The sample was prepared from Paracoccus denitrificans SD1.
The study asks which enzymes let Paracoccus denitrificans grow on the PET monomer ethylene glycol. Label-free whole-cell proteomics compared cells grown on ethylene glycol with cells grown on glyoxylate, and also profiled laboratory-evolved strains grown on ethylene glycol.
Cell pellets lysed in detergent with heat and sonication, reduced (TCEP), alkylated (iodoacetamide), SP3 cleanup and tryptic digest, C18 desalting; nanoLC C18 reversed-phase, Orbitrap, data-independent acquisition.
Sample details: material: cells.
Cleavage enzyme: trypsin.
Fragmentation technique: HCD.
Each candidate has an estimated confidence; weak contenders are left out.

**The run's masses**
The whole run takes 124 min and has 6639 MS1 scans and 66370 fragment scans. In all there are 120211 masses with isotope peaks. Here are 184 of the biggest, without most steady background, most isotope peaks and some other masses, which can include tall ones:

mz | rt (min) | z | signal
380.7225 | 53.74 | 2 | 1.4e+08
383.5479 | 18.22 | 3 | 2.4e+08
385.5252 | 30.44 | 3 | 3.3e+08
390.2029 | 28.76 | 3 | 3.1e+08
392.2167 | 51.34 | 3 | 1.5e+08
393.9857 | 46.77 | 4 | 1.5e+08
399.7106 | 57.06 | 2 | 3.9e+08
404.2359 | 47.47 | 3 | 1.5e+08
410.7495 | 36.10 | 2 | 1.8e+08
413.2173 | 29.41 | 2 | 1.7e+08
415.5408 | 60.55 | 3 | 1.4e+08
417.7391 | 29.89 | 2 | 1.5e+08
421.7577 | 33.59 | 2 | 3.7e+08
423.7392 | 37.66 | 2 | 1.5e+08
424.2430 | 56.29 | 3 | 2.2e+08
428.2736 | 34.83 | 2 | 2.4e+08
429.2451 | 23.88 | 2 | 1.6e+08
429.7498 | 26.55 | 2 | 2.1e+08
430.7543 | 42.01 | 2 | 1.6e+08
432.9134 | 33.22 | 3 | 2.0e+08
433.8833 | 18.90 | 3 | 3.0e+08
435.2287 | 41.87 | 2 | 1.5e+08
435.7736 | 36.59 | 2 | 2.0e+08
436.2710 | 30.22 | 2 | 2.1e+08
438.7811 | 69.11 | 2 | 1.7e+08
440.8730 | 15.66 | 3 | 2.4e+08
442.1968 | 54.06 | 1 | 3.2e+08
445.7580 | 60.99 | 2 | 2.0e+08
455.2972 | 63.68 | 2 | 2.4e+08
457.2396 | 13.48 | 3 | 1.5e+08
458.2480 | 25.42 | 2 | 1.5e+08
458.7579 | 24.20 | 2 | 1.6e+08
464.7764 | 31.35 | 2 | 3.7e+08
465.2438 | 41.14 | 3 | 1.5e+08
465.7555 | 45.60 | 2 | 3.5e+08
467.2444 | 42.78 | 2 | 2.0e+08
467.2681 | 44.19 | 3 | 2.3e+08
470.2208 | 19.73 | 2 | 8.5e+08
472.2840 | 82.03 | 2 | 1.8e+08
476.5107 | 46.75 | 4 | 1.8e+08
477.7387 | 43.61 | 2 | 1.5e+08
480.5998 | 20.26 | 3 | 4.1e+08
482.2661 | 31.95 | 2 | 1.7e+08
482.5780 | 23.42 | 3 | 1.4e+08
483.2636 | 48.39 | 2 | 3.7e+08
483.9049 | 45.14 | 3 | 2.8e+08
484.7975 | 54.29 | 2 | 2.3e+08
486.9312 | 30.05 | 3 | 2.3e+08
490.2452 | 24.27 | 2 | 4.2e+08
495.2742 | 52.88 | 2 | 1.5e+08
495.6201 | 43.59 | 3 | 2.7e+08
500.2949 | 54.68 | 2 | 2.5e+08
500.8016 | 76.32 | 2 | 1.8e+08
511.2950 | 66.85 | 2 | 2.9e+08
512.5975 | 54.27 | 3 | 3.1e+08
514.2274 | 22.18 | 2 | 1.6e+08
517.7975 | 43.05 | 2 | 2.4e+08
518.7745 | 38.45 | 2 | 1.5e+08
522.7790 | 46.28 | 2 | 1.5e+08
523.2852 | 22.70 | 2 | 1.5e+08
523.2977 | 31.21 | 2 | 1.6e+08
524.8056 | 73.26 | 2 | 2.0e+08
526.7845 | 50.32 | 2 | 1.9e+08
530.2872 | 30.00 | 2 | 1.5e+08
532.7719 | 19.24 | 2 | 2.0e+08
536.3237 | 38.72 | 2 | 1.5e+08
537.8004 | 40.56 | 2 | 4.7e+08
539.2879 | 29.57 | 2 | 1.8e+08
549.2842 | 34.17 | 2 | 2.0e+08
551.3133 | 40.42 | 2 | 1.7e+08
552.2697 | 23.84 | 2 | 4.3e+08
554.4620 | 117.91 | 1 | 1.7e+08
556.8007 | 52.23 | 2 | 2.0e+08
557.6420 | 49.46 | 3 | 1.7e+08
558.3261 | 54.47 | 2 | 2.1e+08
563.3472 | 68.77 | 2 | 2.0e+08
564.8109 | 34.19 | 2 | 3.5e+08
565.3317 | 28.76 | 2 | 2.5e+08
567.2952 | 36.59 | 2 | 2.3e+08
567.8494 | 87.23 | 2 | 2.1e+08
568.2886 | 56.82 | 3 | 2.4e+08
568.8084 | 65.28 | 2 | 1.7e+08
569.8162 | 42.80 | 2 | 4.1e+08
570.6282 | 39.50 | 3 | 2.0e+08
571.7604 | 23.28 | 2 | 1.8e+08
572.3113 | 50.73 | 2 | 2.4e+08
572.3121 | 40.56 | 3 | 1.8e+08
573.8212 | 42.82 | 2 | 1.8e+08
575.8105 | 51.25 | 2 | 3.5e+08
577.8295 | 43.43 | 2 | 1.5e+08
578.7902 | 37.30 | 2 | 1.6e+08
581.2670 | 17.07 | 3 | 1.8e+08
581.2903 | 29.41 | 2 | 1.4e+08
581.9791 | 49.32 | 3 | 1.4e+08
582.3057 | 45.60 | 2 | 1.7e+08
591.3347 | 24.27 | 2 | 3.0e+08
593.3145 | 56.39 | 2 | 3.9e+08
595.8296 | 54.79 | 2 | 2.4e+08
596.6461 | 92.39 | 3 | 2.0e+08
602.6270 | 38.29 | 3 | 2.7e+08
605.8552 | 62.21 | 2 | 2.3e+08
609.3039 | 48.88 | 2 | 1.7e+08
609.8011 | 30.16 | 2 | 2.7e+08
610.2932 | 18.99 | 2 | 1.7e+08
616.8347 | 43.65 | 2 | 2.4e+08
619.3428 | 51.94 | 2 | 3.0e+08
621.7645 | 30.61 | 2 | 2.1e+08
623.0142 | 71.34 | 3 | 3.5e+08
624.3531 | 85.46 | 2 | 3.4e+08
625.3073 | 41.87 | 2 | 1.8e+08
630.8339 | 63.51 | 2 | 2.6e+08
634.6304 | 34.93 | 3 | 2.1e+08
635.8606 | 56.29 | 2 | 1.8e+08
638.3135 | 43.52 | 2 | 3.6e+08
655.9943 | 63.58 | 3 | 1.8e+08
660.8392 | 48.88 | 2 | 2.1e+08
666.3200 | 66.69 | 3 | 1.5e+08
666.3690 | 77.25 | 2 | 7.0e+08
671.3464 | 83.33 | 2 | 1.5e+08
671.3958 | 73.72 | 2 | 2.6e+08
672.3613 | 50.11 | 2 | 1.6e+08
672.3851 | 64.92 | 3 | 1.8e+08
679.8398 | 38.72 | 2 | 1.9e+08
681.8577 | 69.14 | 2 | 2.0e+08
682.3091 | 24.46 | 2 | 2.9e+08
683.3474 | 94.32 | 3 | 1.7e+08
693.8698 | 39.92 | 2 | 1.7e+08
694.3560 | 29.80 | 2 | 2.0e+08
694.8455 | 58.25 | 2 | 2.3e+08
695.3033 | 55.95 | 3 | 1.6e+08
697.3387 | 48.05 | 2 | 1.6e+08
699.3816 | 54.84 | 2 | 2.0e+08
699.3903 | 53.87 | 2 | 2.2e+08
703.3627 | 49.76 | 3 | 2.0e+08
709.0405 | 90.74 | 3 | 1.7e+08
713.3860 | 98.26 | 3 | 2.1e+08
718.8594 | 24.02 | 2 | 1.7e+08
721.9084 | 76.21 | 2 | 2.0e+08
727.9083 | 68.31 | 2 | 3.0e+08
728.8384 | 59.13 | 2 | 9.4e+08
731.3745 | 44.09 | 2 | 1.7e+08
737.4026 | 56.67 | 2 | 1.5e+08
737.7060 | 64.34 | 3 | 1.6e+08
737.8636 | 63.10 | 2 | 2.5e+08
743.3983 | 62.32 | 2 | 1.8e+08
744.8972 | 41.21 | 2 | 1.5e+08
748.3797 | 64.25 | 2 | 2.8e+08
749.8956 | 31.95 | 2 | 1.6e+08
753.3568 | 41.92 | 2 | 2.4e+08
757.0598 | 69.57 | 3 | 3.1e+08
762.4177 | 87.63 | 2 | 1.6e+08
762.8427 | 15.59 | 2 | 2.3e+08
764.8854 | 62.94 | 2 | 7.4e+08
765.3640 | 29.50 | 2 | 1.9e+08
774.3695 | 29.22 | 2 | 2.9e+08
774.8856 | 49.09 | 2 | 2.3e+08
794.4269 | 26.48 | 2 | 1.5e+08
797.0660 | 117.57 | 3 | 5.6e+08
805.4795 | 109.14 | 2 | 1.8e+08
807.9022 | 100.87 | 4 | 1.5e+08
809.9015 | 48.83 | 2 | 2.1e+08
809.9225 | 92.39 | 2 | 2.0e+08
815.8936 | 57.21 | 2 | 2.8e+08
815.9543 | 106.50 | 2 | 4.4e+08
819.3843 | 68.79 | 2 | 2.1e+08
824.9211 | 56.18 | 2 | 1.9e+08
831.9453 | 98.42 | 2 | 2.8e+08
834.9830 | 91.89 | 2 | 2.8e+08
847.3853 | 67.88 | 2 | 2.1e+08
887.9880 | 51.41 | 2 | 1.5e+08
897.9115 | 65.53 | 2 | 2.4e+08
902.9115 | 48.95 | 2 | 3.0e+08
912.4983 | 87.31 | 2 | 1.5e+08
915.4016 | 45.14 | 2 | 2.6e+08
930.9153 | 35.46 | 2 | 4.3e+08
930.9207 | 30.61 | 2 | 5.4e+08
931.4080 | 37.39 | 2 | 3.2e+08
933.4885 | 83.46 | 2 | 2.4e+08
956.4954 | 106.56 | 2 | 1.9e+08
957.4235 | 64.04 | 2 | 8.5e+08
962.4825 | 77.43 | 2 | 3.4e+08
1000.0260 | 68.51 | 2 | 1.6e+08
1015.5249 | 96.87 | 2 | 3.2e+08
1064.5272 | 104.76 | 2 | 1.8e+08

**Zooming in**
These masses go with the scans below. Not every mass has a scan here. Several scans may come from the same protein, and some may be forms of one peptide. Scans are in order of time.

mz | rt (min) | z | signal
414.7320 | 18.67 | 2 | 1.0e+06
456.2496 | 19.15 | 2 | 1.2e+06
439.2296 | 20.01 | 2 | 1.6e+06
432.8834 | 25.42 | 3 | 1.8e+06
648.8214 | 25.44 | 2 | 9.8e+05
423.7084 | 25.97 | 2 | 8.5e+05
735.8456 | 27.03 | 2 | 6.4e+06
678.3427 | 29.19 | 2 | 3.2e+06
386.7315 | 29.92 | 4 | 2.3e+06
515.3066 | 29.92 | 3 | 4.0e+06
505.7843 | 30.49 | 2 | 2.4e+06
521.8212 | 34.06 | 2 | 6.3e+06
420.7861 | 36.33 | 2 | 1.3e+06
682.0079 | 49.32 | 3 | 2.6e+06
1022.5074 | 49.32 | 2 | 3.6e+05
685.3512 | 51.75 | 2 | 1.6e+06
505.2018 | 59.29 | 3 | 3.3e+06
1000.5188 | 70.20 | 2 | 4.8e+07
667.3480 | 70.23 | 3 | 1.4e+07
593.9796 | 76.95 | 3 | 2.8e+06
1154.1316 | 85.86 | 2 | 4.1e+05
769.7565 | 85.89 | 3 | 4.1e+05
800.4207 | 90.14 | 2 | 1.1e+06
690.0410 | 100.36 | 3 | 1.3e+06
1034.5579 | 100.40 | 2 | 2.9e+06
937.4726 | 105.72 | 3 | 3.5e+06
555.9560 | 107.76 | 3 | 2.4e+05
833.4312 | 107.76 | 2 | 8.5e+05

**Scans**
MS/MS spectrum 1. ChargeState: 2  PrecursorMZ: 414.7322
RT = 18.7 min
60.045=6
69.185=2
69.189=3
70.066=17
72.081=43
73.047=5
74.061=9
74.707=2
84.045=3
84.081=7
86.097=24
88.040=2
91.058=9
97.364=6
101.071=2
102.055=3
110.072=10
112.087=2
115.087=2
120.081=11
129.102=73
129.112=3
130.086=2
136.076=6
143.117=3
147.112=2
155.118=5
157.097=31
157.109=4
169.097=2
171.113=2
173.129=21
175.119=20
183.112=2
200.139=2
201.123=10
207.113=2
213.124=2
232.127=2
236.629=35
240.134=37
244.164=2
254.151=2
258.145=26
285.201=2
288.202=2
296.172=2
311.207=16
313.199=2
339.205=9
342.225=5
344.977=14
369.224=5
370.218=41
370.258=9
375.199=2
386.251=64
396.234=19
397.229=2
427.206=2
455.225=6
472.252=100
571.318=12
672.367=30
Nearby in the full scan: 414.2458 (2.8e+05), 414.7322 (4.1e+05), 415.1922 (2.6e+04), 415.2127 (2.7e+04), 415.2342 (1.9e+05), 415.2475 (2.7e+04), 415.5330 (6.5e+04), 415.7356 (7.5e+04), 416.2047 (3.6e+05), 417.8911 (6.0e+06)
Match: GVTVPAER, very strong
Source protein: 3-phosphoshikimate 1-carboxyvinyltransferase (aroA, A1B474)
Ions assigned: P immonium (70.066); V immonium (72.081); T immonium (74.061); E-H2O immonium (84.045); E immonium (102.055); R-NH3 immonium (112.087); a(2) (129.102); R immonium (129.112); b(2) (157.097); y(1)-H2O (157.109); internal-PA (169.097); internal-VT-CO (173.129); y(1) (175.119); internal-VT-H2O (183.112); internal-VT (201.123); y(4) 2+ (236.629); b(3)-H2O (240.134); b(3) (258.145); b(4)-H2O (339.205); y(3) (375.199); y(4)-NH3 (455.225); y(4) (472.252); y(5) (571.318); y(6) (672.367)

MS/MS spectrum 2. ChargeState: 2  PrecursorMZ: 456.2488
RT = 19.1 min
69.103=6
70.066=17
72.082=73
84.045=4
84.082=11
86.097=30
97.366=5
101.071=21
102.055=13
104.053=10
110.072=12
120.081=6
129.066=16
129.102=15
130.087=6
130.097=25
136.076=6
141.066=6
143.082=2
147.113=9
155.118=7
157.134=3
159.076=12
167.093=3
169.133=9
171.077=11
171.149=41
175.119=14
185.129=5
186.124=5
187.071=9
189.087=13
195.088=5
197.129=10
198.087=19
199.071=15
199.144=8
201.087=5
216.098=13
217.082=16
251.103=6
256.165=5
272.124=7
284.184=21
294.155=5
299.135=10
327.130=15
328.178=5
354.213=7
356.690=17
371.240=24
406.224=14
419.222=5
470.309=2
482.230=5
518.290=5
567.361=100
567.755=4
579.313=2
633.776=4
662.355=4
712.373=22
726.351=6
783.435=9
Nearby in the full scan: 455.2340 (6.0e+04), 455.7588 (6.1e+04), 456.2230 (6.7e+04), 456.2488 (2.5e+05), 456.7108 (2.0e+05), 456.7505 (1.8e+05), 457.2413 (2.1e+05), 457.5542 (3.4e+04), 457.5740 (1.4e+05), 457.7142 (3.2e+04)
Match: GASEPVPVR, very strong
Source protein: 3-phosphoshikimate 1-carboxyvinyltransferase (aroA, A1B474)
Ions assigned: P immonium (70.066); V immonium (72.082); E-H2O immonium (84.045); a(2) (101.071); E immonium (102.055); b(2) (129.066); internal-AS-H2O (141.066); internal-AS (159.076); internal-PV-CO (169.133); y(1) (175.119); internal-SE-CO (189.087); internal-PV (197.129); b(3)-H2O (198.087); internal-SE-H2O (199.071); b(3) (216.098); internal-SE (217.082); y(5) 2+ (284.184); b(4)-H2O (327.130); y(3)-NH3 (354.213); y(3) (371.240); y(4) (470.309); y(5) (567.361); y(7) (783.435)

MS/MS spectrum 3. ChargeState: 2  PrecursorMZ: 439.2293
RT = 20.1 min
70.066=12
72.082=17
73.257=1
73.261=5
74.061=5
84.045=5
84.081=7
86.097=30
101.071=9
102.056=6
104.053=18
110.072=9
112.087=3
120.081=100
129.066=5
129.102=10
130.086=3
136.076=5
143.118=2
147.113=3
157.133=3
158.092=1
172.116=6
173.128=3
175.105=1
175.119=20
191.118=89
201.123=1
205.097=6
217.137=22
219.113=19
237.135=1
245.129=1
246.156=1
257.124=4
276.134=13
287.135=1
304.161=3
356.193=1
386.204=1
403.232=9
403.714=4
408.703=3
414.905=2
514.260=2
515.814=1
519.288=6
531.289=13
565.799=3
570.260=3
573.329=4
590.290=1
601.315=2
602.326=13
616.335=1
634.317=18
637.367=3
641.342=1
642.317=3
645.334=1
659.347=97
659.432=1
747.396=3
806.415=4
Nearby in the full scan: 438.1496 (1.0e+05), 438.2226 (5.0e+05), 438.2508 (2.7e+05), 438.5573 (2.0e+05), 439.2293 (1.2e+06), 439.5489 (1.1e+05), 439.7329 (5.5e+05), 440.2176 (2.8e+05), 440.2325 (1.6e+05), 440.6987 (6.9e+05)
Match: AFGAQVER, very strong
Source protein: 3-phosphoshikimate 1-carboxyvinyltransferase (aroA, A1B474)
Ions assigned: V immonium (72.082); E-H2O immonium (84.045); Q immonium (101.071); E immonium (102.056); R-NH3 immonium (112.087); F immonium (120.081); internal-GA (129.066); y(1)-NH3 (158.092); y(1) (175.119); a(2) (191.118); internal-FG (205.097); b(2) (219.113); internal-GAQ (257.124); b(3) (276.134); y(2)-NH3 (287.135); y(2) (304.161); internal-GAQV (356.193); y(3)-NH3 (386.204); y(3) (403.232); y(7) 2+ (403.714); y(4)-NH3 (514.260); y(4) (531.289); y(5) (602.326); y(6)-H2O (641.342); y(6)-NH3 (642.317); y(6) (659.347); y(7) (806.415)

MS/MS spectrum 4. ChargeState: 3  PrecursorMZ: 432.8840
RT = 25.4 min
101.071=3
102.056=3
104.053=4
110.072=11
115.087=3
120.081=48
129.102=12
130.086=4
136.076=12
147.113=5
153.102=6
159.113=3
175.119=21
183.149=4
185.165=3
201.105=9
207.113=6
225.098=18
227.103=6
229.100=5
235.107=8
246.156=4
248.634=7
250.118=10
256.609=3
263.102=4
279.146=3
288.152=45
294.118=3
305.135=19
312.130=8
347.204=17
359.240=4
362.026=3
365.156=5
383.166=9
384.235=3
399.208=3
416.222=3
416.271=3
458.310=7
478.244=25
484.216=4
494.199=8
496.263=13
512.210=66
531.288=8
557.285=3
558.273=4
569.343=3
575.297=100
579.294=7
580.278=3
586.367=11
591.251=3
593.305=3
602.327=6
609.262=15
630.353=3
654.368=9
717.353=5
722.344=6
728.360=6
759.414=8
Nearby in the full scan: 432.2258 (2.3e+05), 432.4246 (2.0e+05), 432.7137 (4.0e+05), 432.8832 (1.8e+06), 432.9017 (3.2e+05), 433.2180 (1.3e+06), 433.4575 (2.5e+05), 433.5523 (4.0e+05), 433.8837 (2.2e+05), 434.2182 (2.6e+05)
Match: SHSAEPLPMTAR, very strong
Source protein: 3-phosphoshikimate 1-carboxyvinyltransferase (aroA, A1B474)
Ions assigned: E immonium (102.056); M immonium (104.053); H immonium (110.072); y(1) (175.119); internal-PM-CO (201.105); b(2) (225.098); internal-EP (227.103); internal-PM (229.100); y(2) (246.156); b(5) 2+ (256.609); y(5)-H2O 2+ (279.146); y(5) 2+ (288.152); b(3)-H2O (294.118); b(6) 2+ (305.135); b(3) (312.130); y(3) (347.204); b(4)-H2O (365.156); b(4) (383.166); y(4) (478.244); a(5) (484.216); b(5)-H2O (494.199); b(5) (512.210); y(5)-H2O (557.285); y(5)-NH3 (558.273); y(5) (575.297); b(6)-H2O (591.251); b(6) (609.262); b(7) (722.344)

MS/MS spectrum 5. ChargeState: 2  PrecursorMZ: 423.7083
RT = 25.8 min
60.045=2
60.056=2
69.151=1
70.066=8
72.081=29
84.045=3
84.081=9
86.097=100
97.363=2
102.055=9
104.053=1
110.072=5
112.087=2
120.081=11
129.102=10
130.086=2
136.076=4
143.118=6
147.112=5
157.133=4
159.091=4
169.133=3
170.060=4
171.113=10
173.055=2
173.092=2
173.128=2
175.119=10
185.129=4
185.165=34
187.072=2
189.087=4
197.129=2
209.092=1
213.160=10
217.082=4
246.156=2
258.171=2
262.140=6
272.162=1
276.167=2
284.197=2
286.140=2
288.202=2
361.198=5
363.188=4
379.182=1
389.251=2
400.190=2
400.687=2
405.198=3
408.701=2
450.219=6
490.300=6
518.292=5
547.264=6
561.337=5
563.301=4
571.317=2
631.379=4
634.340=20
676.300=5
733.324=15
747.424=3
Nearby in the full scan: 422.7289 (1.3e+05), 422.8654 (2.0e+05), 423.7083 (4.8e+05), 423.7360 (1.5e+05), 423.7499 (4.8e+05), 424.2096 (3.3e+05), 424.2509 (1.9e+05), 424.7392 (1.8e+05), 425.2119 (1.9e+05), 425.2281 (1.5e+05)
Match: LGEGEWR, very strong
Source protein: 3-phosphoshikimate 1-carboxyvinyltransferase (aroA, A1B474)
Ions assigned: E-H2O immonium (84.045); L/I immonium (86.097); E immonium (102.055); R-NH3 immonium (112.087); a(2) (143.118); W immonium (159.091); b(2) (171.113); y(1) (175.119); a(3) (272.162); y(2) (361.198); y(4) (547.264); y(5) (676.300); y(6) (733.324)
Likely interfering peptide: VIALSTDK, charge 2, m/z 423.75; its peaks: y(1) (147.112); b(2) (213.160); y(2) (262.140); b(3) (284.197); y(3) (363.188); y(4) (450.219); y(5) (563.301); y(6) (634.340); y(7) (747.424)

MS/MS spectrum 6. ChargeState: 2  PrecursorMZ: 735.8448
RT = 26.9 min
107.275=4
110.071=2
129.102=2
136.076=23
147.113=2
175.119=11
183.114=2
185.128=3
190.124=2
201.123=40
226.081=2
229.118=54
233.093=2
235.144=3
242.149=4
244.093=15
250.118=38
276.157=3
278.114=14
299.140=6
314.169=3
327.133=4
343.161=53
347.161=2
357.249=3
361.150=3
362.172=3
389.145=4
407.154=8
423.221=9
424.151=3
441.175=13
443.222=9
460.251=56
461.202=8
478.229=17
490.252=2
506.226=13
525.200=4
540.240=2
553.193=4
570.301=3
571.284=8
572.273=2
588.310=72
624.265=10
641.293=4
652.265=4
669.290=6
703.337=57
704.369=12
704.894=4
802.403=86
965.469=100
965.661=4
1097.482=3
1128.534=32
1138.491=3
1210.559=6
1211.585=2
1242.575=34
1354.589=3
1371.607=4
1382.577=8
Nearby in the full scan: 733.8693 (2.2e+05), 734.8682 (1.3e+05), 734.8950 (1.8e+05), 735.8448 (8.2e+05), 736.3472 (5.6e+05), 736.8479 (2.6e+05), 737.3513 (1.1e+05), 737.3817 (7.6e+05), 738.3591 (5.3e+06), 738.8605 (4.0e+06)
Match: VENYYVDQPSTR, very strong
Source protein: Biofilm-associated protein (bapA, A0A2Z6L7Z9)
Ions assigned: Y immonium (136.076); y(1) (175.119); a(2) (201.123); internal-EN-H2O (226.081); b(2) (229.118); internal-EN (244.093); internal-NY-CO (250.118); internal-NY (278.114); internal-YY-CO (299.140); internal-YY (327.133); b(3) (343.161); internal-ENY-H2O (389.145); internal-ENY (407.154); internal-NYY (441.175); y(4)-NH3 (443.222); y(4) (460.251); a(4) (478.229); b(4) (506.226); y(5)-H2O (570.301); y(5)-NH3 (571.284); y(5) (588.310); a(5) (641.293); b(5)-NH3 (652.265); b(5) (669.290); y(6) (703.337); y(7) (802.403); y(8) (965.469); y(9) (1128.534); y(10) (1242.575); y(11)-NH3 (1354.589); y(11) (1371.607)

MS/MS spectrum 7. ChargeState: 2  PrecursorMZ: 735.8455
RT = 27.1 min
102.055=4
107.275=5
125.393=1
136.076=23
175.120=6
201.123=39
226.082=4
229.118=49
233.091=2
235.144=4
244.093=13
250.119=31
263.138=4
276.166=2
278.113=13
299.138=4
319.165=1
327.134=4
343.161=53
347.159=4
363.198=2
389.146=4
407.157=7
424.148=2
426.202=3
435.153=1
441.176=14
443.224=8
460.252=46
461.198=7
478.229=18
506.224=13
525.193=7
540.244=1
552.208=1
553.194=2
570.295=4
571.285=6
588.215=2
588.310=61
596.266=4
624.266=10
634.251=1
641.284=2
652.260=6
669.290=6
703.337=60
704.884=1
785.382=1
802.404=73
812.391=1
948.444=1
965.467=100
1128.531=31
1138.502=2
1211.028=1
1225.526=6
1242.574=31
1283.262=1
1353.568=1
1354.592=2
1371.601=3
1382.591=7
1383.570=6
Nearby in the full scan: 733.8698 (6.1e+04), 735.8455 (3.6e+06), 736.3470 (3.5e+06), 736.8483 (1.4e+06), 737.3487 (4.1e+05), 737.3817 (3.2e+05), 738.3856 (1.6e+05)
The same precursor as scan 6 and at about the same time. The peaks in common include that scan's y(1), y(4), y(5), y(6), y(7), y(8), y(9) and y(10).
Match: VENYYVDQPSTR, very strong
Source protein: Biofilm-associated protein (bapA, A0A2Z6L7Z9)
Ions assigned: E immonium (102.055); Y immonium (136.076); y(1) (175.120); a(2) (201.123); internal-EN-H2O (226.082); b(2) (229.118); internal-YV-CO (235.144); internal-EN (244.093); internal-NY-CO (250.119); internal-YV (263.138); y(2) (276.166); internal-NY (278.113); internal-YY-CO (299.138); internal-YY (327.134); b(3) (343.161); y(3) (363.198); internal-ENY-H2O (389.146); internal-ENY (407.157); internal-YYV (426.202); internal-NYY (441.176); y(4)-NH3 (443.224); y(4) (460.252); a(4) (478.229); b(4) (506.224); internal-NYYV (540.244); y(5)-H2O (570.295); y(5)-NH3 (571.285); y(5) (588.310); b(5)-NH3 (652.260); b(5) (669.290); y(6) (703.337); y(7)-NH3 (785.382); y(7) (802.404); y(8)-NH3 (948.444); y(8) (965.467); y(9) (1128.531); y(10) (1242.574); y(11)-NH3 (1354.592)

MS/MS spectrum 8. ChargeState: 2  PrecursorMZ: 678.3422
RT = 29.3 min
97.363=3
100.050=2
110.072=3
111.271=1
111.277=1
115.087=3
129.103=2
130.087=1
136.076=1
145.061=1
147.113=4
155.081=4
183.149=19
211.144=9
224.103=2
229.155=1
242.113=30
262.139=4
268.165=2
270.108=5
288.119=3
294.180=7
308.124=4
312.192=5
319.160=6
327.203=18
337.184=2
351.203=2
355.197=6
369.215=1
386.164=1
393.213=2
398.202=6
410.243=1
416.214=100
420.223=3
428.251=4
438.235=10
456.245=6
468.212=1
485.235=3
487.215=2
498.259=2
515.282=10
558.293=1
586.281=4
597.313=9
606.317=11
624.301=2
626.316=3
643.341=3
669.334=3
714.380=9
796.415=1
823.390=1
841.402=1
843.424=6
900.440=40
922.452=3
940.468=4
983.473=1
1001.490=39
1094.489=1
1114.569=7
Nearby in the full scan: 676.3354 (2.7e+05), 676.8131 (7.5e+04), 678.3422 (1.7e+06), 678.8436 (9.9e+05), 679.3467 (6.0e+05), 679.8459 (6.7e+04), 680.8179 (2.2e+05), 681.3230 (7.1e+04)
Match: SGPLTGEAQVPGDK, very strong
Source protein: 3-phosphoshikimate 1-carboxyvinyltransferase (aroA, A1B474)
Ions assigned: y(1)-H2O (129.103); y(1)-NH3 (130.087); b(2) (145.061); y(1) (147.113); internal-GP (155.081); internal-PL-CO (183.149); internal-PL (211.144); b(3)-H2O (224.103); b(3) (242.113); y(2) (262.139); internal-GPL (268.165); internal-PGD (270.108); internal-TGE (288.119); internal-PLT-H2O (294.180); internal-PLT (312.192); y(3) (319.160); a(4) (327.203); b(4)-H2O (337.184); b(4) (355.197); internal-GPLT (369.215); internal-GEAQ (386.164); y(4)-H2O (398.202); y(4) (416.214); a(5) (428.251); b(5)-H2O (438.235); b(5) (456.245); y(5)-NH3 (498.259); y(5) (515.282); y(12)-H2O 2+ (597.313); y(12) 2+ (606.317); b(7)-H2O (624.301); y(6)-NH3 (626.316); y(6) (643.341); precursor-H2O 2+ (669.334); y(7) (714.380); b(9)-H2O (823.390); b(9) (841.402); y(8) (843.424); y(9) (900.440); b(10) (940.468); y(10)-H2O (983.473); y(10) (1001.490); y(11) (1114.569)

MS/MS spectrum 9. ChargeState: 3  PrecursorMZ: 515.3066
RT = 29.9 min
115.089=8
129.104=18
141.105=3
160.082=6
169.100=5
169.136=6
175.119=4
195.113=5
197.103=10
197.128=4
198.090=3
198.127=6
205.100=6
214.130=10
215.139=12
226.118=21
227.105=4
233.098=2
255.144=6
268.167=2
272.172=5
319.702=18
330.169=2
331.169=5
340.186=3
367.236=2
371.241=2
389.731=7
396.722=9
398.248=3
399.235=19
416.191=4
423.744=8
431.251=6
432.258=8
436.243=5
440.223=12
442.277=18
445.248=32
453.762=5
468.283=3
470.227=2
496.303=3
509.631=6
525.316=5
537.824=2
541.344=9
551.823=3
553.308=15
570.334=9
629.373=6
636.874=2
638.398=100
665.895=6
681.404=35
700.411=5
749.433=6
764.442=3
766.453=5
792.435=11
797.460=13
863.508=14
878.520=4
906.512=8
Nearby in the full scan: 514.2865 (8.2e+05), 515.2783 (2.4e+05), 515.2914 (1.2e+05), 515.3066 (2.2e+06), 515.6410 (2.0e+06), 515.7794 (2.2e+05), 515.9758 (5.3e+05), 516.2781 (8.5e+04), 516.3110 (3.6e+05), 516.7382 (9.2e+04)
Match: GRPELKPQPVAVPR, very strong
Source protein: 3-phosphoshikimate 1-carboxyvinyltransferase (aroA, A1B474)
Ions assigned: y(1) (175.119); b(2)-NH3 (197.103); internal-PV (197.128); b(2) (214.130); internal-PQ (226.118); y(2)-NH3 (255.144); internal-PVA (268.167); y(2) (272.172); y(6) 2+ (319.702); internal-PEL (340.186); internal-PVAV (367.236); y(3) (371.241); b(7) 2+ (389.731); y(8)-NH3 2+ (423.744); y(8) 2+ (432.258); b(4) (440.223); y(4) (442.277); b(8)-NH3 2+ (445.248); b(8) 2+ (453.762); internal-PELK (468.283); y(9) 2+ (496.303); precursor-NH3 3+ (509.631); a(5) (525.316); y(5) (541.344); b(10) 2+ (551.823); b(5) (553.308); b(12) 2+ (636.874); y(6) (638.398); y(12) 2+ (665.895); b(6) (681.404); y(7)-NH3 (749.433); y(7) (766.453); y(8) (863.508); a(8) (878.520); b(8) (906.512)

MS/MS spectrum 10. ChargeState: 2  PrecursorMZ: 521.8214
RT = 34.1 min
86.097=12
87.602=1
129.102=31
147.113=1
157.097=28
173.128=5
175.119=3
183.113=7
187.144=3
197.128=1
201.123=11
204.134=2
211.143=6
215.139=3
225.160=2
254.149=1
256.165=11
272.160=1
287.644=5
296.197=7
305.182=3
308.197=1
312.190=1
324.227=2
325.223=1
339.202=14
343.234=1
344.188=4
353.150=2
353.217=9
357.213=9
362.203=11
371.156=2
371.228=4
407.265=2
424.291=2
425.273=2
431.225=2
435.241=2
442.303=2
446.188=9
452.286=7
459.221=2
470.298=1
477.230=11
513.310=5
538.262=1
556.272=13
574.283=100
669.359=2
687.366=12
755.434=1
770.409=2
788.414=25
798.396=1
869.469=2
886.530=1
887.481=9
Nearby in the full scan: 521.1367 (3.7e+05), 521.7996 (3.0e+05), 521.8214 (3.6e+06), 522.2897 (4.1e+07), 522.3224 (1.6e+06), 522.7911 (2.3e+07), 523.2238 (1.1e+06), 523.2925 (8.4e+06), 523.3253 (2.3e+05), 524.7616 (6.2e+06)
Match: RVVELSAIR, moderate
Source protein: Biofilm-associated protein (bapA, A0A2Z6L7Z9), if the peptide is right
Ions assigned: L/I immonium (86.097); y(1) (175.119); precursor-NH3 2+ (513.310); b(7) (755.434); y(8) (886.530)

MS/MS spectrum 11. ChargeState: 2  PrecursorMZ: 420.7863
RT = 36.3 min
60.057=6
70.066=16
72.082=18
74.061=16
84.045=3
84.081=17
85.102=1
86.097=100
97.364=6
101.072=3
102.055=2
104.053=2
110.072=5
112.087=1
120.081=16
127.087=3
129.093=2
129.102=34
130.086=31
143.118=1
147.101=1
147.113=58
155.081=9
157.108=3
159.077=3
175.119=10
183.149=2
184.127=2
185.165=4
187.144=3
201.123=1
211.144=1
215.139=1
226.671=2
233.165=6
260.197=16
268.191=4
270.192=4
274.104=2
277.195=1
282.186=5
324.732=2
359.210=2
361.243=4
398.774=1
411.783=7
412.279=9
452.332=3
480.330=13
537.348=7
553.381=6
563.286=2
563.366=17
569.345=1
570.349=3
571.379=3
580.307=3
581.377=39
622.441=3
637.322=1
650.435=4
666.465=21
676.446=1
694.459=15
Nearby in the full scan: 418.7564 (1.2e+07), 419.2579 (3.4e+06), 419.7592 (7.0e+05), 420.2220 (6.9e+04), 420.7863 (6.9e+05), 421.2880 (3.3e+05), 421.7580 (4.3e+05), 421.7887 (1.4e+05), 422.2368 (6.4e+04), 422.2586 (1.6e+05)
Match: RLPLTIK, very strong
Source protein: 3-phosphoshikimate 1-carboxyvinyltransferase (aroA, A1B474)
Ions assigned: P immonium (70.066); T immonium (74.061); K-NH3 immonium (84.081); L/I immonium (86.097); R-NH3 immonium (112.087); y(1)-H2O (129.102); y(1)-NH3 (130.086); y(1) (147.113); internal-LP-CO (183.149); internal-LT-CO (187.144); internal-LP (211.144); internal-LT (215.139); y(2) (260.197); b(2) (270.192); b(5)-H2O 2+ (282.186); y(3) (361.243); precursor-H2O 2+ (411.783); a(4) (452.332); b(4) (480.330); a(5) (553.381); b(5)-H2O (563.366); y(5) (571.379); b(5) (581.377); a(6) (666.465); b(6)-H2O (676.446); b(6) (694.459)

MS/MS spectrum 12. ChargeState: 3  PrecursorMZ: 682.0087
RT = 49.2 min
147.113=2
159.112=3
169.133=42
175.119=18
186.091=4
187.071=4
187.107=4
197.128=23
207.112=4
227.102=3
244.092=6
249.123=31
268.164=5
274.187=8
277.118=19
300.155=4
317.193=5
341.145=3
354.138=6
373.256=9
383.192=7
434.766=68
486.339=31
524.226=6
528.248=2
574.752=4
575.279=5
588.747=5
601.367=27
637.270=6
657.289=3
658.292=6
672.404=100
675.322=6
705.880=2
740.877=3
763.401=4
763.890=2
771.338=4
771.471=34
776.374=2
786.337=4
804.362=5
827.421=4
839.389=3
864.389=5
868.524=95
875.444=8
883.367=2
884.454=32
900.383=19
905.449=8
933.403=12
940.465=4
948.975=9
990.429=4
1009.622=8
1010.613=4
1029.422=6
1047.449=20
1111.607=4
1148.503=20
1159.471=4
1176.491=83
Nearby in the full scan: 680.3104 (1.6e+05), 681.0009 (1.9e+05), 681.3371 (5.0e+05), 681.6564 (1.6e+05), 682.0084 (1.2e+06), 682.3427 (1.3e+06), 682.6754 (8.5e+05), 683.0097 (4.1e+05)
Match: FENQREEGGEPVADLVVR, very strong
Source protein: 3-phosphoshikimate 1-carboxyvinyltransferase (aroA, A1B474)
Ions assigned: internal-PV-CO (169.133); y(1) (175.119); internal-EG (187.071); internal-PV (197.128); internal-EP (227.102); internal-EN (244.092); a(2) (249.123); internal-PVA (268.164); y(2) (274.187); b(2) (277.118); internal-ADL (300.155); internal-GGEP (341.145); y(3) (373.256); internal-GEPV (383.192); y(8) 2+ (434.766); y(4) (486.339); b(9) 2+ (524.226); internal-ENQR (528.248); b(10) 2+ (588.747); y(5) (601.367); b(11) 2+ (637.270); b(5)-NH3 (658.292); y(6) (672.404); b(5) (675.322); y(14) 2+ (763.401); y(7) (771.471); a(6) (776.374); b(6) (804.362); y(8) (868.524); y(16)-H2O 2+ (875.444); y(16) 2+ (884.454); b(7) (933.403); y(17)-NH3 2+ (940.465); y(17) 2+ (948.975); b(8) (990.429); b(9) (1047.449); y(11) (1111.607); a(10) (1148.503); b(10)-NH3 (1159.471); b(10) (1176.491)

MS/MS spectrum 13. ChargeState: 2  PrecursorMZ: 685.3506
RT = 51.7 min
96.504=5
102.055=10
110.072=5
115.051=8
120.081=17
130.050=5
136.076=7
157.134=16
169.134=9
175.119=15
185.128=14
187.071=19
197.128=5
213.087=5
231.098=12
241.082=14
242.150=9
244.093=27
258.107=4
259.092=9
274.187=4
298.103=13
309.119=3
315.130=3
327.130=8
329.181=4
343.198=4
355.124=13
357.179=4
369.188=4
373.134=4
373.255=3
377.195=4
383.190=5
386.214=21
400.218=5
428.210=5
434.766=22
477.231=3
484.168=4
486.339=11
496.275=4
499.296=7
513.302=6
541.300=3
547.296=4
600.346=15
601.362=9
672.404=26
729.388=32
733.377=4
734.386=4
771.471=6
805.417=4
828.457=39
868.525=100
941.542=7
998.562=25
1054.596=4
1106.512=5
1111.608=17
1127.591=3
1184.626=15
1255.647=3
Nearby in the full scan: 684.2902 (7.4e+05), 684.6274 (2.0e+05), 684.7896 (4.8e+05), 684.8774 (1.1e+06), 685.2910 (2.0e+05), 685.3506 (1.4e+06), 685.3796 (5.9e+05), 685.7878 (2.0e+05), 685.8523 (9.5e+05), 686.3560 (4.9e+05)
Relative to scan 12, this peptide measures about 674.32 Da lighter. Shared peaks include scan 12's y(3), y(4), y(5), y(6), y(7), y(8), y(8) 2+ and y(11). Moved by the same mass: that scan's b(7) to 259.092 (b(2) here), b(9) to 373.134 (b(4) here).
Match: EEGGEPVADLVVR, very strong
Source protein: 3-phosphoshikimate 1-carboxyvinyltransferase (aroA, A1B474)
Ions assigned: a(1) (102.055); internal-GG (115.051); internal-PV-CO (169.134); y(1) (175.119); internal-EG (187.071); internal-PV (197.128); a(2) (231.098); b(2)-H2O (241.082); internal-EGG (244.093); b(2) (259.092); y(2) (274.187); b(3)-H2O (298.103); b(4)-H2O (355.124); b(4) (373.134); y(3) (373.255); internal-GEPV (383.190); y(8) 2+ (434.766); b(5)-H2O (484.168); y(4) (486.339); internal-PVADL (496.275); y(5) (601.362); y(6) (672.404); y(7) (771.471); y(8) (868.525); y(10) (1054.596); y(11) (1111.608)
Likely interfering peptide: LAGEGLVETLPNR, charge 2, m/z 684.88; its peaks: b(2) (185.128); b(3) (242.150); y(3) (386.214); y(4) (499.296); b(6) (541.300); y(5) (600.346); y(6) (729.388); y(7) (828.457); y(8) (941.542); y(9) (998.562); y(11) (1184.626)

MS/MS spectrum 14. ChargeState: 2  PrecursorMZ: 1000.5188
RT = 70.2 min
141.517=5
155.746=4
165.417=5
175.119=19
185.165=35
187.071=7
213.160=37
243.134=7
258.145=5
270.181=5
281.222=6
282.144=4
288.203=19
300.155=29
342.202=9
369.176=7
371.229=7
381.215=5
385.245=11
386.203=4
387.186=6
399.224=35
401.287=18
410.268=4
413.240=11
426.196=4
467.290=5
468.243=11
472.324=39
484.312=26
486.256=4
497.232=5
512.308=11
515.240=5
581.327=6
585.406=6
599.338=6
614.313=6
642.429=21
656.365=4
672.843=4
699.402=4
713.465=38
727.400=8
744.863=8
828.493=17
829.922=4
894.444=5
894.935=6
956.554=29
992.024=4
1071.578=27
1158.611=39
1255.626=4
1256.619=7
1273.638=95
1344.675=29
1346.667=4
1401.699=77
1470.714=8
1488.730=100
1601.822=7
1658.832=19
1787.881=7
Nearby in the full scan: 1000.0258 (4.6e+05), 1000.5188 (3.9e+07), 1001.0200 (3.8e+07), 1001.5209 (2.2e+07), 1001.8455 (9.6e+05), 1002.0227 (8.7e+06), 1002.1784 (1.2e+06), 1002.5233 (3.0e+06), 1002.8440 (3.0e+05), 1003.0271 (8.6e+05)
Match: VLEGLSGANSDQDAGIAIIR isolated at M+1, strong
Source protein: Chaperonin GroEL (groEL1, A1B877)
Ions assigned: y(1) (175.119); a(2) (185.165); internal-EG (187.071); b(2) (213.160); internal-LE (243.134); internal-GLS (258.145); internal-LEG-H2O (282.144); y(2) (288.203); internal-LEG (300.155); b(3) (342.202); a(4) (371.229); b(4)-H2O (381.215); internal-EGLS (387.186); b(4) (399.224); y(3) (401.287); internal-LEGL (413.240); y(4) (472.324); a(5) (484.312); b(5) (512.308); b(6)-H2O (581.327); y(5) (585.406); b(6) (599.338); y(6) (642.429); b(7) (656.365); a(8) (699.402); y(7) (713.465); b(8) (727.400); y(8) (828.493); y(9) (956.554); y(10) (1071.578); y(11) (1158.611); y(12)-NH3 (1255.626); y(12)-NH3 iso1 (1256.619); y(15)-NH3 (1470.714)

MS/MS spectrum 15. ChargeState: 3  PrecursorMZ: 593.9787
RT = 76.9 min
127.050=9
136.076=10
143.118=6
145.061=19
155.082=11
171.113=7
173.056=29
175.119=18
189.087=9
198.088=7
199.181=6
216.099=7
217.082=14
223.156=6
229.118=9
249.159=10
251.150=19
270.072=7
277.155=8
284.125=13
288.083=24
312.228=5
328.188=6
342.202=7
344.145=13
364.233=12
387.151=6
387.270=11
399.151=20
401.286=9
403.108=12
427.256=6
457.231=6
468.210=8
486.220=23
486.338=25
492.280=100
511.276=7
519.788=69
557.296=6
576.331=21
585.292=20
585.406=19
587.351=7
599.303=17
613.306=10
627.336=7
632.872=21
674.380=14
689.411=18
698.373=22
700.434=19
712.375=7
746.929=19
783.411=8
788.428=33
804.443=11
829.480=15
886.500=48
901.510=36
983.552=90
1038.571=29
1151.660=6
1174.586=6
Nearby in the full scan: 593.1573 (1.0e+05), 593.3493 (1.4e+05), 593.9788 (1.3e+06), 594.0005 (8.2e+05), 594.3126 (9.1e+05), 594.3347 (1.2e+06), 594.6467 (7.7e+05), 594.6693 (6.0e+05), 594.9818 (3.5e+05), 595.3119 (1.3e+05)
Match: DGDDLLIHLNSGEIIR, very strong
Source protein: Biofilm-associated protein (bapA, A0A2Z6L7Z9)
Ions assigned: a(2) (145.061); b(2) (173.056); y(1) (175.119); b(3)-H2O (270.072); b(3) (288.083); internal-DLL (342.202); internal-DDL (344.145); internal-LIH (364.233); y(3) (401.286); b(4) (403.108); internal-DDLL (457.231); y(9)-NH3 2+ (511.276); y(9) 2+ (519.788); y(10) 2+ (576.331); y(5) (587.351); y(11) 2+ (632.872); y(6) (674.380); y(12) 2+ (689.411); y(13) 2+ (746.929); y(7) (788.428); y(14) 2+ (804.443); y(8) (901.510); y(9) (1038.571); y(10) (1151.660)
Likely interfering peptide: VAAEDVLVPGEDVVIVR, charge 3, m/z 594.00; its peaks: b(2) (171.113); y(3) (387.270); b(5) (486.220); y(4) (486.338); b(6) (585.292); y(5) (585.406); b(7) (698.373); y(6) (700.434); y(7) (829.480); y(8) (886.500); y(9) (983.552)

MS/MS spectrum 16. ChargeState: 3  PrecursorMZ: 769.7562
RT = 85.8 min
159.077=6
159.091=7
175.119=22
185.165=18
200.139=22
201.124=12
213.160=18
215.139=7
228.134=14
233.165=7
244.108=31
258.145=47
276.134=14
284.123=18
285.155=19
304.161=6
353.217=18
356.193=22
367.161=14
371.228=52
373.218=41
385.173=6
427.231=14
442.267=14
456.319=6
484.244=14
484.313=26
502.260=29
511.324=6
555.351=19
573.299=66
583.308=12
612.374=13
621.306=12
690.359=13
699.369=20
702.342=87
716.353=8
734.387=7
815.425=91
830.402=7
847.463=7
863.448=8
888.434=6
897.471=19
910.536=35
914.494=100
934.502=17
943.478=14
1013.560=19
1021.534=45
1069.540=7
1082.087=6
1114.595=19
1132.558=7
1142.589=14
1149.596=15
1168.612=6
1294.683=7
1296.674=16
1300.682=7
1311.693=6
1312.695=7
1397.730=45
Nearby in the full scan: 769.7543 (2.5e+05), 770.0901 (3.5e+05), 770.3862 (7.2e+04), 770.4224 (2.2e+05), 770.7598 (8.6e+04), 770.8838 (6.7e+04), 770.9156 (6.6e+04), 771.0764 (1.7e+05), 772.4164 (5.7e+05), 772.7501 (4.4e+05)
Match: SAVLLAGLNAPGETVVIEAEPTR, very strong
Source protein: 3-phosphoshikimate 1-carboxyvinyltransferase (aroA, A1B474)
Ions assigned: b(2) (159.077); y(1) (175.119); internal-VL-CO (185.165); internal-LN-CO (200.139); internal-TV (201.124); internal-VL (213.160); internal-LN (228.134); b(3) (258.145); internal-PGE (284.123); internal-GLN (285.155); b(4)-H2O (353.217); y(3)-NH3 (356.193); b(4) (371.228); y(3) (373.218); internal-PGET (385.173); a(5) (456.319); internal-PGETV (484.244); b(5) (484.313); y(4) (502.260); b(6) (555.351); y(5) (573.299); internal-PGETVV (583.308); b(7) (612.374); y(13)-H2O 2+ (690.359); y(13) 2+ (699.369); y(6) (702.342); y(7) (815.425); y(8)-NH3 (897.471); b(10) (910.536); y(8) (914.494); y(9) (1013.560); y(12) (1300.682); y(13) (1397.730)

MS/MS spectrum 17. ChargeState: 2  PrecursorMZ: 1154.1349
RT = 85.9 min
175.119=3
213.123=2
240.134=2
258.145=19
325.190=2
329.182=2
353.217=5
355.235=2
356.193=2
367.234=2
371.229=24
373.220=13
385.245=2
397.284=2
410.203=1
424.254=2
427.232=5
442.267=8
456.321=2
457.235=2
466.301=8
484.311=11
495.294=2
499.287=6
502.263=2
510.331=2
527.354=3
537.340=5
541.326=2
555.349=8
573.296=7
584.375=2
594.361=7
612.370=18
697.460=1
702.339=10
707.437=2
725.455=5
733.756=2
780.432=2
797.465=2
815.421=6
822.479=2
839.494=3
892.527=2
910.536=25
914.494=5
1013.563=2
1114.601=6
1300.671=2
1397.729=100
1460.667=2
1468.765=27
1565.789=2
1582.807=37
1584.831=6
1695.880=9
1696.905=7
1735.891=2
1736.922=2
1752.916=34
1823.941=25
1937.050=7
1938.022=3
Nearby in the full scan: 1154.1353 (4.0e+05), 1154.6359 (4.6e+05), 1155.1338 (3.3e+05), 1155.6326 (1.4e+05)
The same neutral mass as scan 16, at another charge and at about the same time. Recurring here: scan 16's y(4), y(5), y(6), y(7), y(8), y(9), y(12) and y(13).
Match: SAVLLAGLNAPGETVVIEAEPTR, very strong
Source protein: 3-phosphoshikimate 1-carboxyvinyltransferase (aroA, A1B474)
Ions assigned: y(1) (175.119); b(3)-H2O (240.134); b(3) (258.145); b(4)-H2O (353.217); internal-LLAG (355.235); y(3)-NH3 (356.193); b(4) (371.229); y(3) (373.220); internal-AVLL (397.284); a(5) (456.321); b(5)-H2O (466.301); b(5) (484.311); y(4) (502.263); a(6) (527.354); b(6)-H2O (537.340); b(6) (555.349); y(5) (573.296); a(7) (584.375); b(7)-H2O (594.361); b(7) (612.370); a(8) (697.460); y(6) (702.339); b(8)-H2O (707.437); b(8) (725.455); y(7) (815.421); b(9)-NH3 (822.479); b(9) (839.494); b(10)-H2O (892.527); b(10) (910.536); y(8) (914.494); y(9) (1013.563); y(10) (1114.601); y(12) (1300.671); y(13) (1397.729); y(14) (1468.765); y(15)-NH3 (1565.789); y(15) (1582.807); y(16) (1695.880); y(17)-NH3 (1735.891); y(17) (1752.916); y(18) (1823.941); y(19) (1937.050)

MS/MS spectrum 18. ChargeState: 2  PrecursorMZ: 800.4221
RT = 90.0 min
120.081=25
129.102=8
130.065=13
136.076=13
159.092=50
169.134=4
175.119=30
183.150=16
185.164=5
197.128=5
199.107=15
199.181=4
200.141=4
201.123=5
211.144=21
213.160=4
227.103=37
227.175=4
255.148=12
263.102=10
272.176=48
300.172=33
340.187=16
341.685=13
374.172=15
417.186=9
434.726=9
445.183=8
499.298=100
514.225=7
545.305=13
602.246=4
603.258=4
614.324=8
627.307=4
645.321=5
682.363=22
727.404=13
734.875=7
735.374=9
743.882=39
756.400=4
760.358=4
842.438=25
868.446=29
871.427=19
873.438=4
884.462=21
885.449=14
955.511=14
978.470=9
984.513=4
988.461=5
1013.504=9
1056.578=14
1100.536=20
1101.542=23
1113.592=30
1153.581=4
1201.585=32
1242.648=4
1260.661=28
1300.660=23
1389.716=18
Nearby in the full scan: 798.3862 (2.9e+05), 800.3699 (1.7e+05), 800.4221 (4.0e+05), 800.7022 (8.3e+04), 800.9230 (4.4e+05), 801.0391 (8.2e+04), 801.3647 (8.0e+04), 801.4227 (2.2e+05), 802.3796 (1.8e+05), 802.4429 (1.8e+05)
Match: IPEFGTLDLDPLNR, very strong
Source protein: Major facilitator superfamily (MFS) profile domain-containing protein (Pden_0803, A1B071)
Ions assigned: F immonium (120.081); y(1) (175.119); a(2) (183.150); internal-PE-CO (199.107); b(2) (211.144); internal-PE (227.103); b(3) (340.187); internal-PEF (374.172); y(4) (499.298); y(5) (614.324); b(6)-H2O (627.307); b(6) (645.321); y(6) (727.404); y(13)-H2O 2+ (734.875); y(13)-NH3 2+ (735.374); y(13) 2+ (743.882); y(7) (842.438); b(8) (873.438); y(8) (955.511); y(9) (1056.578); b(10) (1101.542); y(10) (1113.592); y(11)-H2O (1242.648); y(11) (1260.661); y(12) (1389.716)
Likely interfering peptide: WLVTSEGAFSYLAR, charge 2, m/z 800.41; its peaks: b(2) (300.172); y(6) (756.400); y(8) (884.462); y(9) (1013.504); y(10) (1100.536); y(11) (1201.585); y(12) (1300.660)

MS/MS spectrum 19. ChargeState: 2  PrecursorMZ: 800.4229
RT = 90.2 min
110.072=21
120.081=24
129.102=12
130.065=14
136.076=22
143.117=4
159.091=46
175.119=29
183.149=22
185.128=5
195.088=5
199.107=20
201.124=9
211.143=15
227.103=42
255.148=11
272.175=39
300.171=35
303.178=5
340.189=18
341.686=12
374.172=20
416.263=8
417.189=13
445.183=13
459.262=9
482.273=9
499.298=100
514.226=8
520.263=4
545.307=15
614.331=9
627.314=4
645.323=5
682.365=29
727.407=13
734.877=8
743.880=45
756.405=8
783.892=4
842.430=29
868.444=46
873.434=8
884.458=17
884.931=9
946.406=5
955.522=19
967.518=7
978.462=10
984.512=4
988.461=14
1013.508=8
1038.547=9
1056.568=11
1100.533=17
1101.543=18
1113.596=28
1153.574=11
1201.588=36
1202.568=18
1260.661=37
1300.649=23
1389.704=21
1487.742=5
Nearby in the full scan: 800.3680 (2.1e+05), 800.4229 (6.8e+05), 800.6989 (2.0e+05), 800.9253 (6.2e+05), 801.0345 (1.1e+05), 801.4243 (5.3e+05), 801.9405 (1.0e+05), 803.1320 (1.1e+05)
Same precursor as scan 18 and at about the same time. Recurring here: scan 18's y(6), y(7), y(8), y(9), y(10), y(11), y(12) and y(13) 2+.
Match: IPEFGTLDLDPLNR, very strong
Source protein: Major facilitator superfamily (MFS) profile domain-containing protein (Pden_0803, A1B071)
Ions assigned: F immonium (120.081); y(1) (175.119); a(2) (183.149); internal-PE-CO (199.107); b(2) (211.143); internal-PE (227.103); b(3) (340.189); internal-PEF (374.172); y(4)-NH3 (482.273); y(4) (499.298); y(5) (614.331); b(6)-H2O (627.314); b(6) (645.323); y(6) (727.407); y(13)-H2O 2+ (734.877); y(13) 2+ (743.880); y(7) (842.430); b(8) (873.434); y(8) (955.522); y(9)-H2O (1038.547); y(9) (1056.568); b(10) (1101.543); y(10) (1113.596); y(11) (1260.661); y(12) (1389.704)
Likely interfering peptide: WLVTSEGAFSYLAR, charge 2, m/z 800.41; its peaks: b(2) (300.171); y(6) (756.405); y(8) (884.458); y(9) (1013.508); y(10) (1100.533); y(11) (1201.588); y(12) (1300.649)

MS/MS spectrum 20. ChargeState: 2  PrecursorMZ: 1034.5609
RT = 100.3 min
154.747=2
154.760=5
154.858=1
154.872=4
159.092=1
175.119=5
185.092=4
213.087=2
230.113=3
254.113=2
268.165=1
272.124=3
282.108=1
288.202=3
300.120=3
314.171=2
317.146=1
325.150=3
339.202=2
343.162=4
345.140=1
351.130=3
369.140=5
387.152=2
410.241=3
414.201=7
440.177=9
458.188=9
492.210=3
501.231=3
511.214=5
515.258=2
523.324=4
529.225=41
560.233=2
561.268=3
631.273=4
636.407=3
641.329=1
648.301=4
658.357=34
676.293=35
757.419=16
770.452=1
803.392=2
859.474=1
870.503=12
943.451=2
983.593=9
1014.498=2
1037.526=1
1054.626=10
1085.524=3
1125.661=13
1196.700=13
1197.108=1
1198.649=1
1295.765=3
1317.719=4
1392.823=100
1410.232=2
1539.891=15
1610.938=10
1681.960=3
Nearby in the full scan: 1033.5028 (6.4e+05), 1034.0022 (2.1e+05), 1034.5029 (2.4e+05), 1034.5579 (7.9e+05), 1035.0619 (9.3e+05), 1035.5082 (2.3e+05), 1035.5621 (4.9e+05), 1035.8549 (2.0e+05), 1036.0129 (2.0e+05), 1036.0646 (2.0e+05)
Match: DPSSAAFPVAAALIVPGSEIR, very strong
Source protein: 3-phosphoshikimate 1-carboxyvinyltransferase (aroA, A1B474)
Ions assigned: y(1) (175.119); a(2) (185.092); b(2) (213.087); internal-SAA (230.113); internal-PVA (268.165); a(3) (272.124); b(3)-H2O (282.108); y(2) (288.202); b(3) (300.120); internal-SSAA (317.146); internal-PVAA (339.202); internal-PSSA (343.162); b(4)-H2O (369.140); b(4) (387.152); internal-PVAAA (410.241); internal-PSSAA (414.201); b(5)-H2O (440.177); b(5) (458.188); a(6) (501.231); b(6)-H2O (511.214); internal-PVAAAL (523.324); b(6) (529.225); internal-PSSAAF (561.268); y(6)-NH3 (641.329); a(7) (648.301); y(6) (658.357); b(7) (676.293); y(7) (757.419); y(15) 2+ (770.452); y(8) (870.503); b(10) (943.451); y(9) (983.593); b(11) (1014.498); y(10) (1054.626); b(12) (1085.524); y(11) (1125.661); y(12) (1196.700); y(13) (1295.765); y(14) (1392.823); y(15) (1539.891); y(16) (1610.938); y(17) (1681.960)

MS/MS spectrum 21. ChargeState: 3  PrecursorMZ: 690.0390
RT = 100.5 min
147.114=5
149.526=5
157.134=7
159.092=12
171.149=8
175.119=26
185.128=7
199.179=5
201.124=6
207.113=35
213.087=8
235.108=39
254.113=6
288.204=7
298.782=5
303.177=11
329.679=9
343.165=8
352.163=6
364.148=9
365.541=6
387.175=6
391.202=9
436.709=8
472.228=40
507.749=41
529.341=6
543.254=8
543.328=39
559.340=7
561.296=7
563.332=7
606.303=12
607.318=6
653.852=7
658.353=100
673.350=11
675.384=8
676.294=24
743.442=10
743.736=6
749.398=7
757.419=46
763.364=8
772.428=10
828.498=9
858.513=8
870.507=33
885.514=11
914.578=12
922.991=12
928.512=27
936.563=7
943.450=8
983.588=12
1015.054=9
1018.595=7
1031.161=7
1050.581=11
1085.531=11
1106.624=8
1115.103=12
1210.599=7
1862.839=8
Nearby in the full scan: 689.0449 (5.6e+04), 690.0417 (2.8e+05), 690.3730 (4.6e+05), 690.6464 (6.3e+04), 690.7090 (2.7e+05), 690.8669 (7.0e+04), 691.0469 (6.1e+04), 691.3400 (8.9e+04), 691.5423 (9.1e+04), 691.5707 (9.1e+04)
The same neutral mass as scan 20, at another charge and at about the same time. The peaks in common include scan 20's b(10), b(12), y(1), y(2), y(6), y(7), y(8) and y(9).
Match: DPSSAAFPVAAALIVPGSEIR, very strong
Source protein: 3-phosphoshikimate 1-carboxyvinyltransferase (aroA, A1B474)
Ions assigned: y(1) (175.119); b(2) (213.087); y(2) (288.204); y(6) 2+ (329.679); y(5) (561.296); y(11) 2+ (563.332); y(6) (658.353); b(7) (676.294); y(7) (757.419); y(8) (870.507); y(19) 2+ (928.512); b(10) (943.450); y(9) (983.588); b(12) (1085.531)

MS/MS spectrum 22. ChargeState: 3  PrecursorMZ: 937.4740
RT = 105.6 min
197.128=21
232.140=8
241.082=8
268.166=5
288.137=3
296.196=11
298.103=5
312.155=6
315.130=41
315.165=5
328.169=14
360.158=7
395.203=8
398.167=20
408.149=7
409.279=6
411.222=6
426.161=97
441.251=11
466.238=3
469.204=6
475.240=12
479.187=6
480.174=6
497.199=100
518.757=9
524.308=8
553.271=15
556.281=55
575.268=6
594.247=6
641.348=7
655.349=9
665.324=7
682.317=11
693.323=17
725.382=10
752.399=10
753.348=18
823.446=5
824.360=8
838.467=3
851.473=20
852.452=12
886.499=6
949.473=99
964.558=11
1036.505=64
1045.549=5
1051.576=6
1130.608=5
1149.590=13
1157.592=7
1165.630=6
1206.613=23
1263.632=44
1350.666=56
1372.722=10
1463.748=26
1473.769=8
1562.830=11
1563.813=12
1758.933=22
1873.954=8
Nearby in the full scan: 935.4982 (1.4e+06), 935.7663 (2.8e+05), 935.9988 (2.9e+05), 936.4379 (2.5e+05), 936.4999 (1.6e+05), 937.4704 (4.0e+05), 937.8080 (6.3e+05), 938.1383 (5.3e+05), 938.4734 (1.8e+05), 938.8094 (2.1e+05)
Match: unidentified

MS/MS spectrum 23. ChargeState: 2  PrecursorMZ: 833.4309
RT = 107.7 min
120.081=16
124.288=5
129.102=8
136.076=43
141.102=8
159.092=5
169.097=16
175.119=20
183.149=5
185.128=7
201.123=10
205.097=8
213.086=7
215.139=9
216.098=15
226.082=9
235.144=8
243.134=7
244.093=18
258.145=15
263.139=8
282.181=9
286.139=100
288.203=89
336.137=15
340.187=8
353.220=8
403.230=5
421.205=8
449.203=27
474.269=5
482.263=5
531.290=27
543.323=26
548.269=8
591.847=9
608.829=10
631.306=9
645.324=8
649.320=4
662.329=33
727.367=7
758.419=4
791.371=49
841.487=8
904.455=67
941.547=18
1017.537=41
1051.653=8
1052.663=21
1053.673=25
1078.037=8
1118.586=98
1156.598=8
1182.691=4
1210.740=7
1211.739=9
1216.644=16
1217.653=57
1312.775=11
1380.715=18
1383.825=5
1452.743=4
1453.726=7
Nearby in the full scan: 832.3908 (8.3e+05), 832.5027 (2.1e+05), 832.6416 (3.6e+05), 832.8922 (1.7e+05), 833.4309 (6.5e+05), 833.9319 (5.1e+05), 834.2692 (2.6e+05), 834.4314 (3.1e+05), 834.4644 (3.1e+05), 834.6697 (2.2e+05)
Match: DGLYVTLLEMGADIR, very strong
Source protein: 3-phosphoshikimate 1-carboxyvinyltransferase (aroA, A1B474)
Ions assigned: Y immonium (136.076); y(1) (175.119); internal-VT (201.123); internal-TL (215.139); internal-YV-CO (235.144); internal-LE (243.134); internal-GAD (244.093); a(3) (258.145); internal-YV (263.139); b(3) (286.139); y(2) (288.203); y(3) (403.230); a(4) (421.205); b(4) (449.203); y(4) (474.269); y(5) (531.290); b(5) (548.269); b(6)-H2O (631.306); b(6) (649.320); y(6) (662.329); y(7) (791.371); y(8) (904.455); y(9) (1017.537); y(10) (1118.586); y(11) (1217.653); y(12) (1380.715)

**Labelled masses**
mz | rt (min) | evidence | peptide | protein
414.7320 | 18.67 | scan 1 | GVTVPAER | aroA
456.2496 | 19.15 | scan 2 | GASEPVPVR | aroA
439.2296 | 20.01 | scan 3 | AFGAQVER | aroA
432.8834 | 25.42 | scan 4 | SHSAEPLPMTAR | aroA
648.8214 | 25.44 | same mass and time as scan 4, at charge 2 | SHSAEPLPMTAR | aroA
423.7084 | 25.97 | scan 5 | LGEGEWR | aroA
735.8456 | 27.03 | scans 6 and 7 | VENYYVDQPSTR | bapA
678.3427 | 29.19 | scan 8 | SGPLTGEAQVPGDK | aroA
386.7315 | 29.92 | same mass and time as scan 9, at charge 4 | GRPELKPQPVAVPR | aroA
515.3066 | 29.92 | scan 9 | GRPELKPQPVAVPR | aroA
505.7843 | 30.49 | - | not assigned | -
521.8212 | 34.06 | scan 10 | RVVELSAIR (uncertain) | bapA, if the peptide is right
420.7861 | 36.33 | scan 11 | RLPLTIK | aroA
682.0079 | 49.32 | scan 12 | FENQREEGGEPVADLVVR | aroA
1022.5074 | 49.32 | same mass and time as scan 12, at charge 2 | FENQREEGGEPVADLVVR | aroA
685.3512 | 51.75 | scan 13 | EEGGEPVADLVVR | aroA
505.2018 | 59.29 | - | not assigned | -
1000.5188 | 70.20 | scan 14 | VLEGLSGANSDQDAGIAIIR isolated at M+1 | groEL1
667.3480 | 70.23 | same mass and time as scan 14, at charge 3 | VLEGLSGANSDQDAGIAIIR isolated at M+1 | groEL1
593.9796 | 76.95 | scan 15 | DGDDLLIHLNSGEIIR | bapA
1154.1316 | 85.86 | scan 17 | SAVLLAGLNAPGETVVIEAEPTR | aroA
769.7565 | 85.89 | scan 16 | SAVLLAGLNAPGETVVIEAEPTR | aroA
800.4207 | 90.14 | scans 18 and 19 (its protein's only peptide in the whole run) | IPEFGTLDLDPLNR | Major facilitator superfamily (MFS) profile domain-containing protein (A1B071) (rests on one peptide)
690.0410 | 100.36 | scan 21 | DPSSAAFPVAAALIVPGSEIR | aroA
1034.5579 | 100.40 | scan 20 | DPSSAAFPVAAALIVPGSEIR | aroA
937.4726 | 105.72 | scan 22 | not assigned | -
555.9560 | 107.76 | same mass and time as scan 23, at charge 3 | DGLYVTLLEMGADIR | aroA
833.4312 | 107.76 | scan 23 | DGLYVTLLEMGADIR | aroA

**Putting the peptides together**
- Scans 1, 2, 3, 4, 5, 8, 9, 11, 12, 13, 16, 17, 20, 21 and 23: 13 peptides of 3-phosphoshikimate 1-carboxyvinyltransferase (aroA, A1B474). These scans cover residues 2-13, 15-28, 65-79, 152-167, 179-201, 230-264, 275-307 and 313-320 of its 443 residues.
- Scans 6, 7 and 15: 2 peptides of Biofilm-associated protein (bapA, A0A2Z6L7Z9). These scans cover residues 44-71 of its 2211 residues. Scan 10 may belong here too.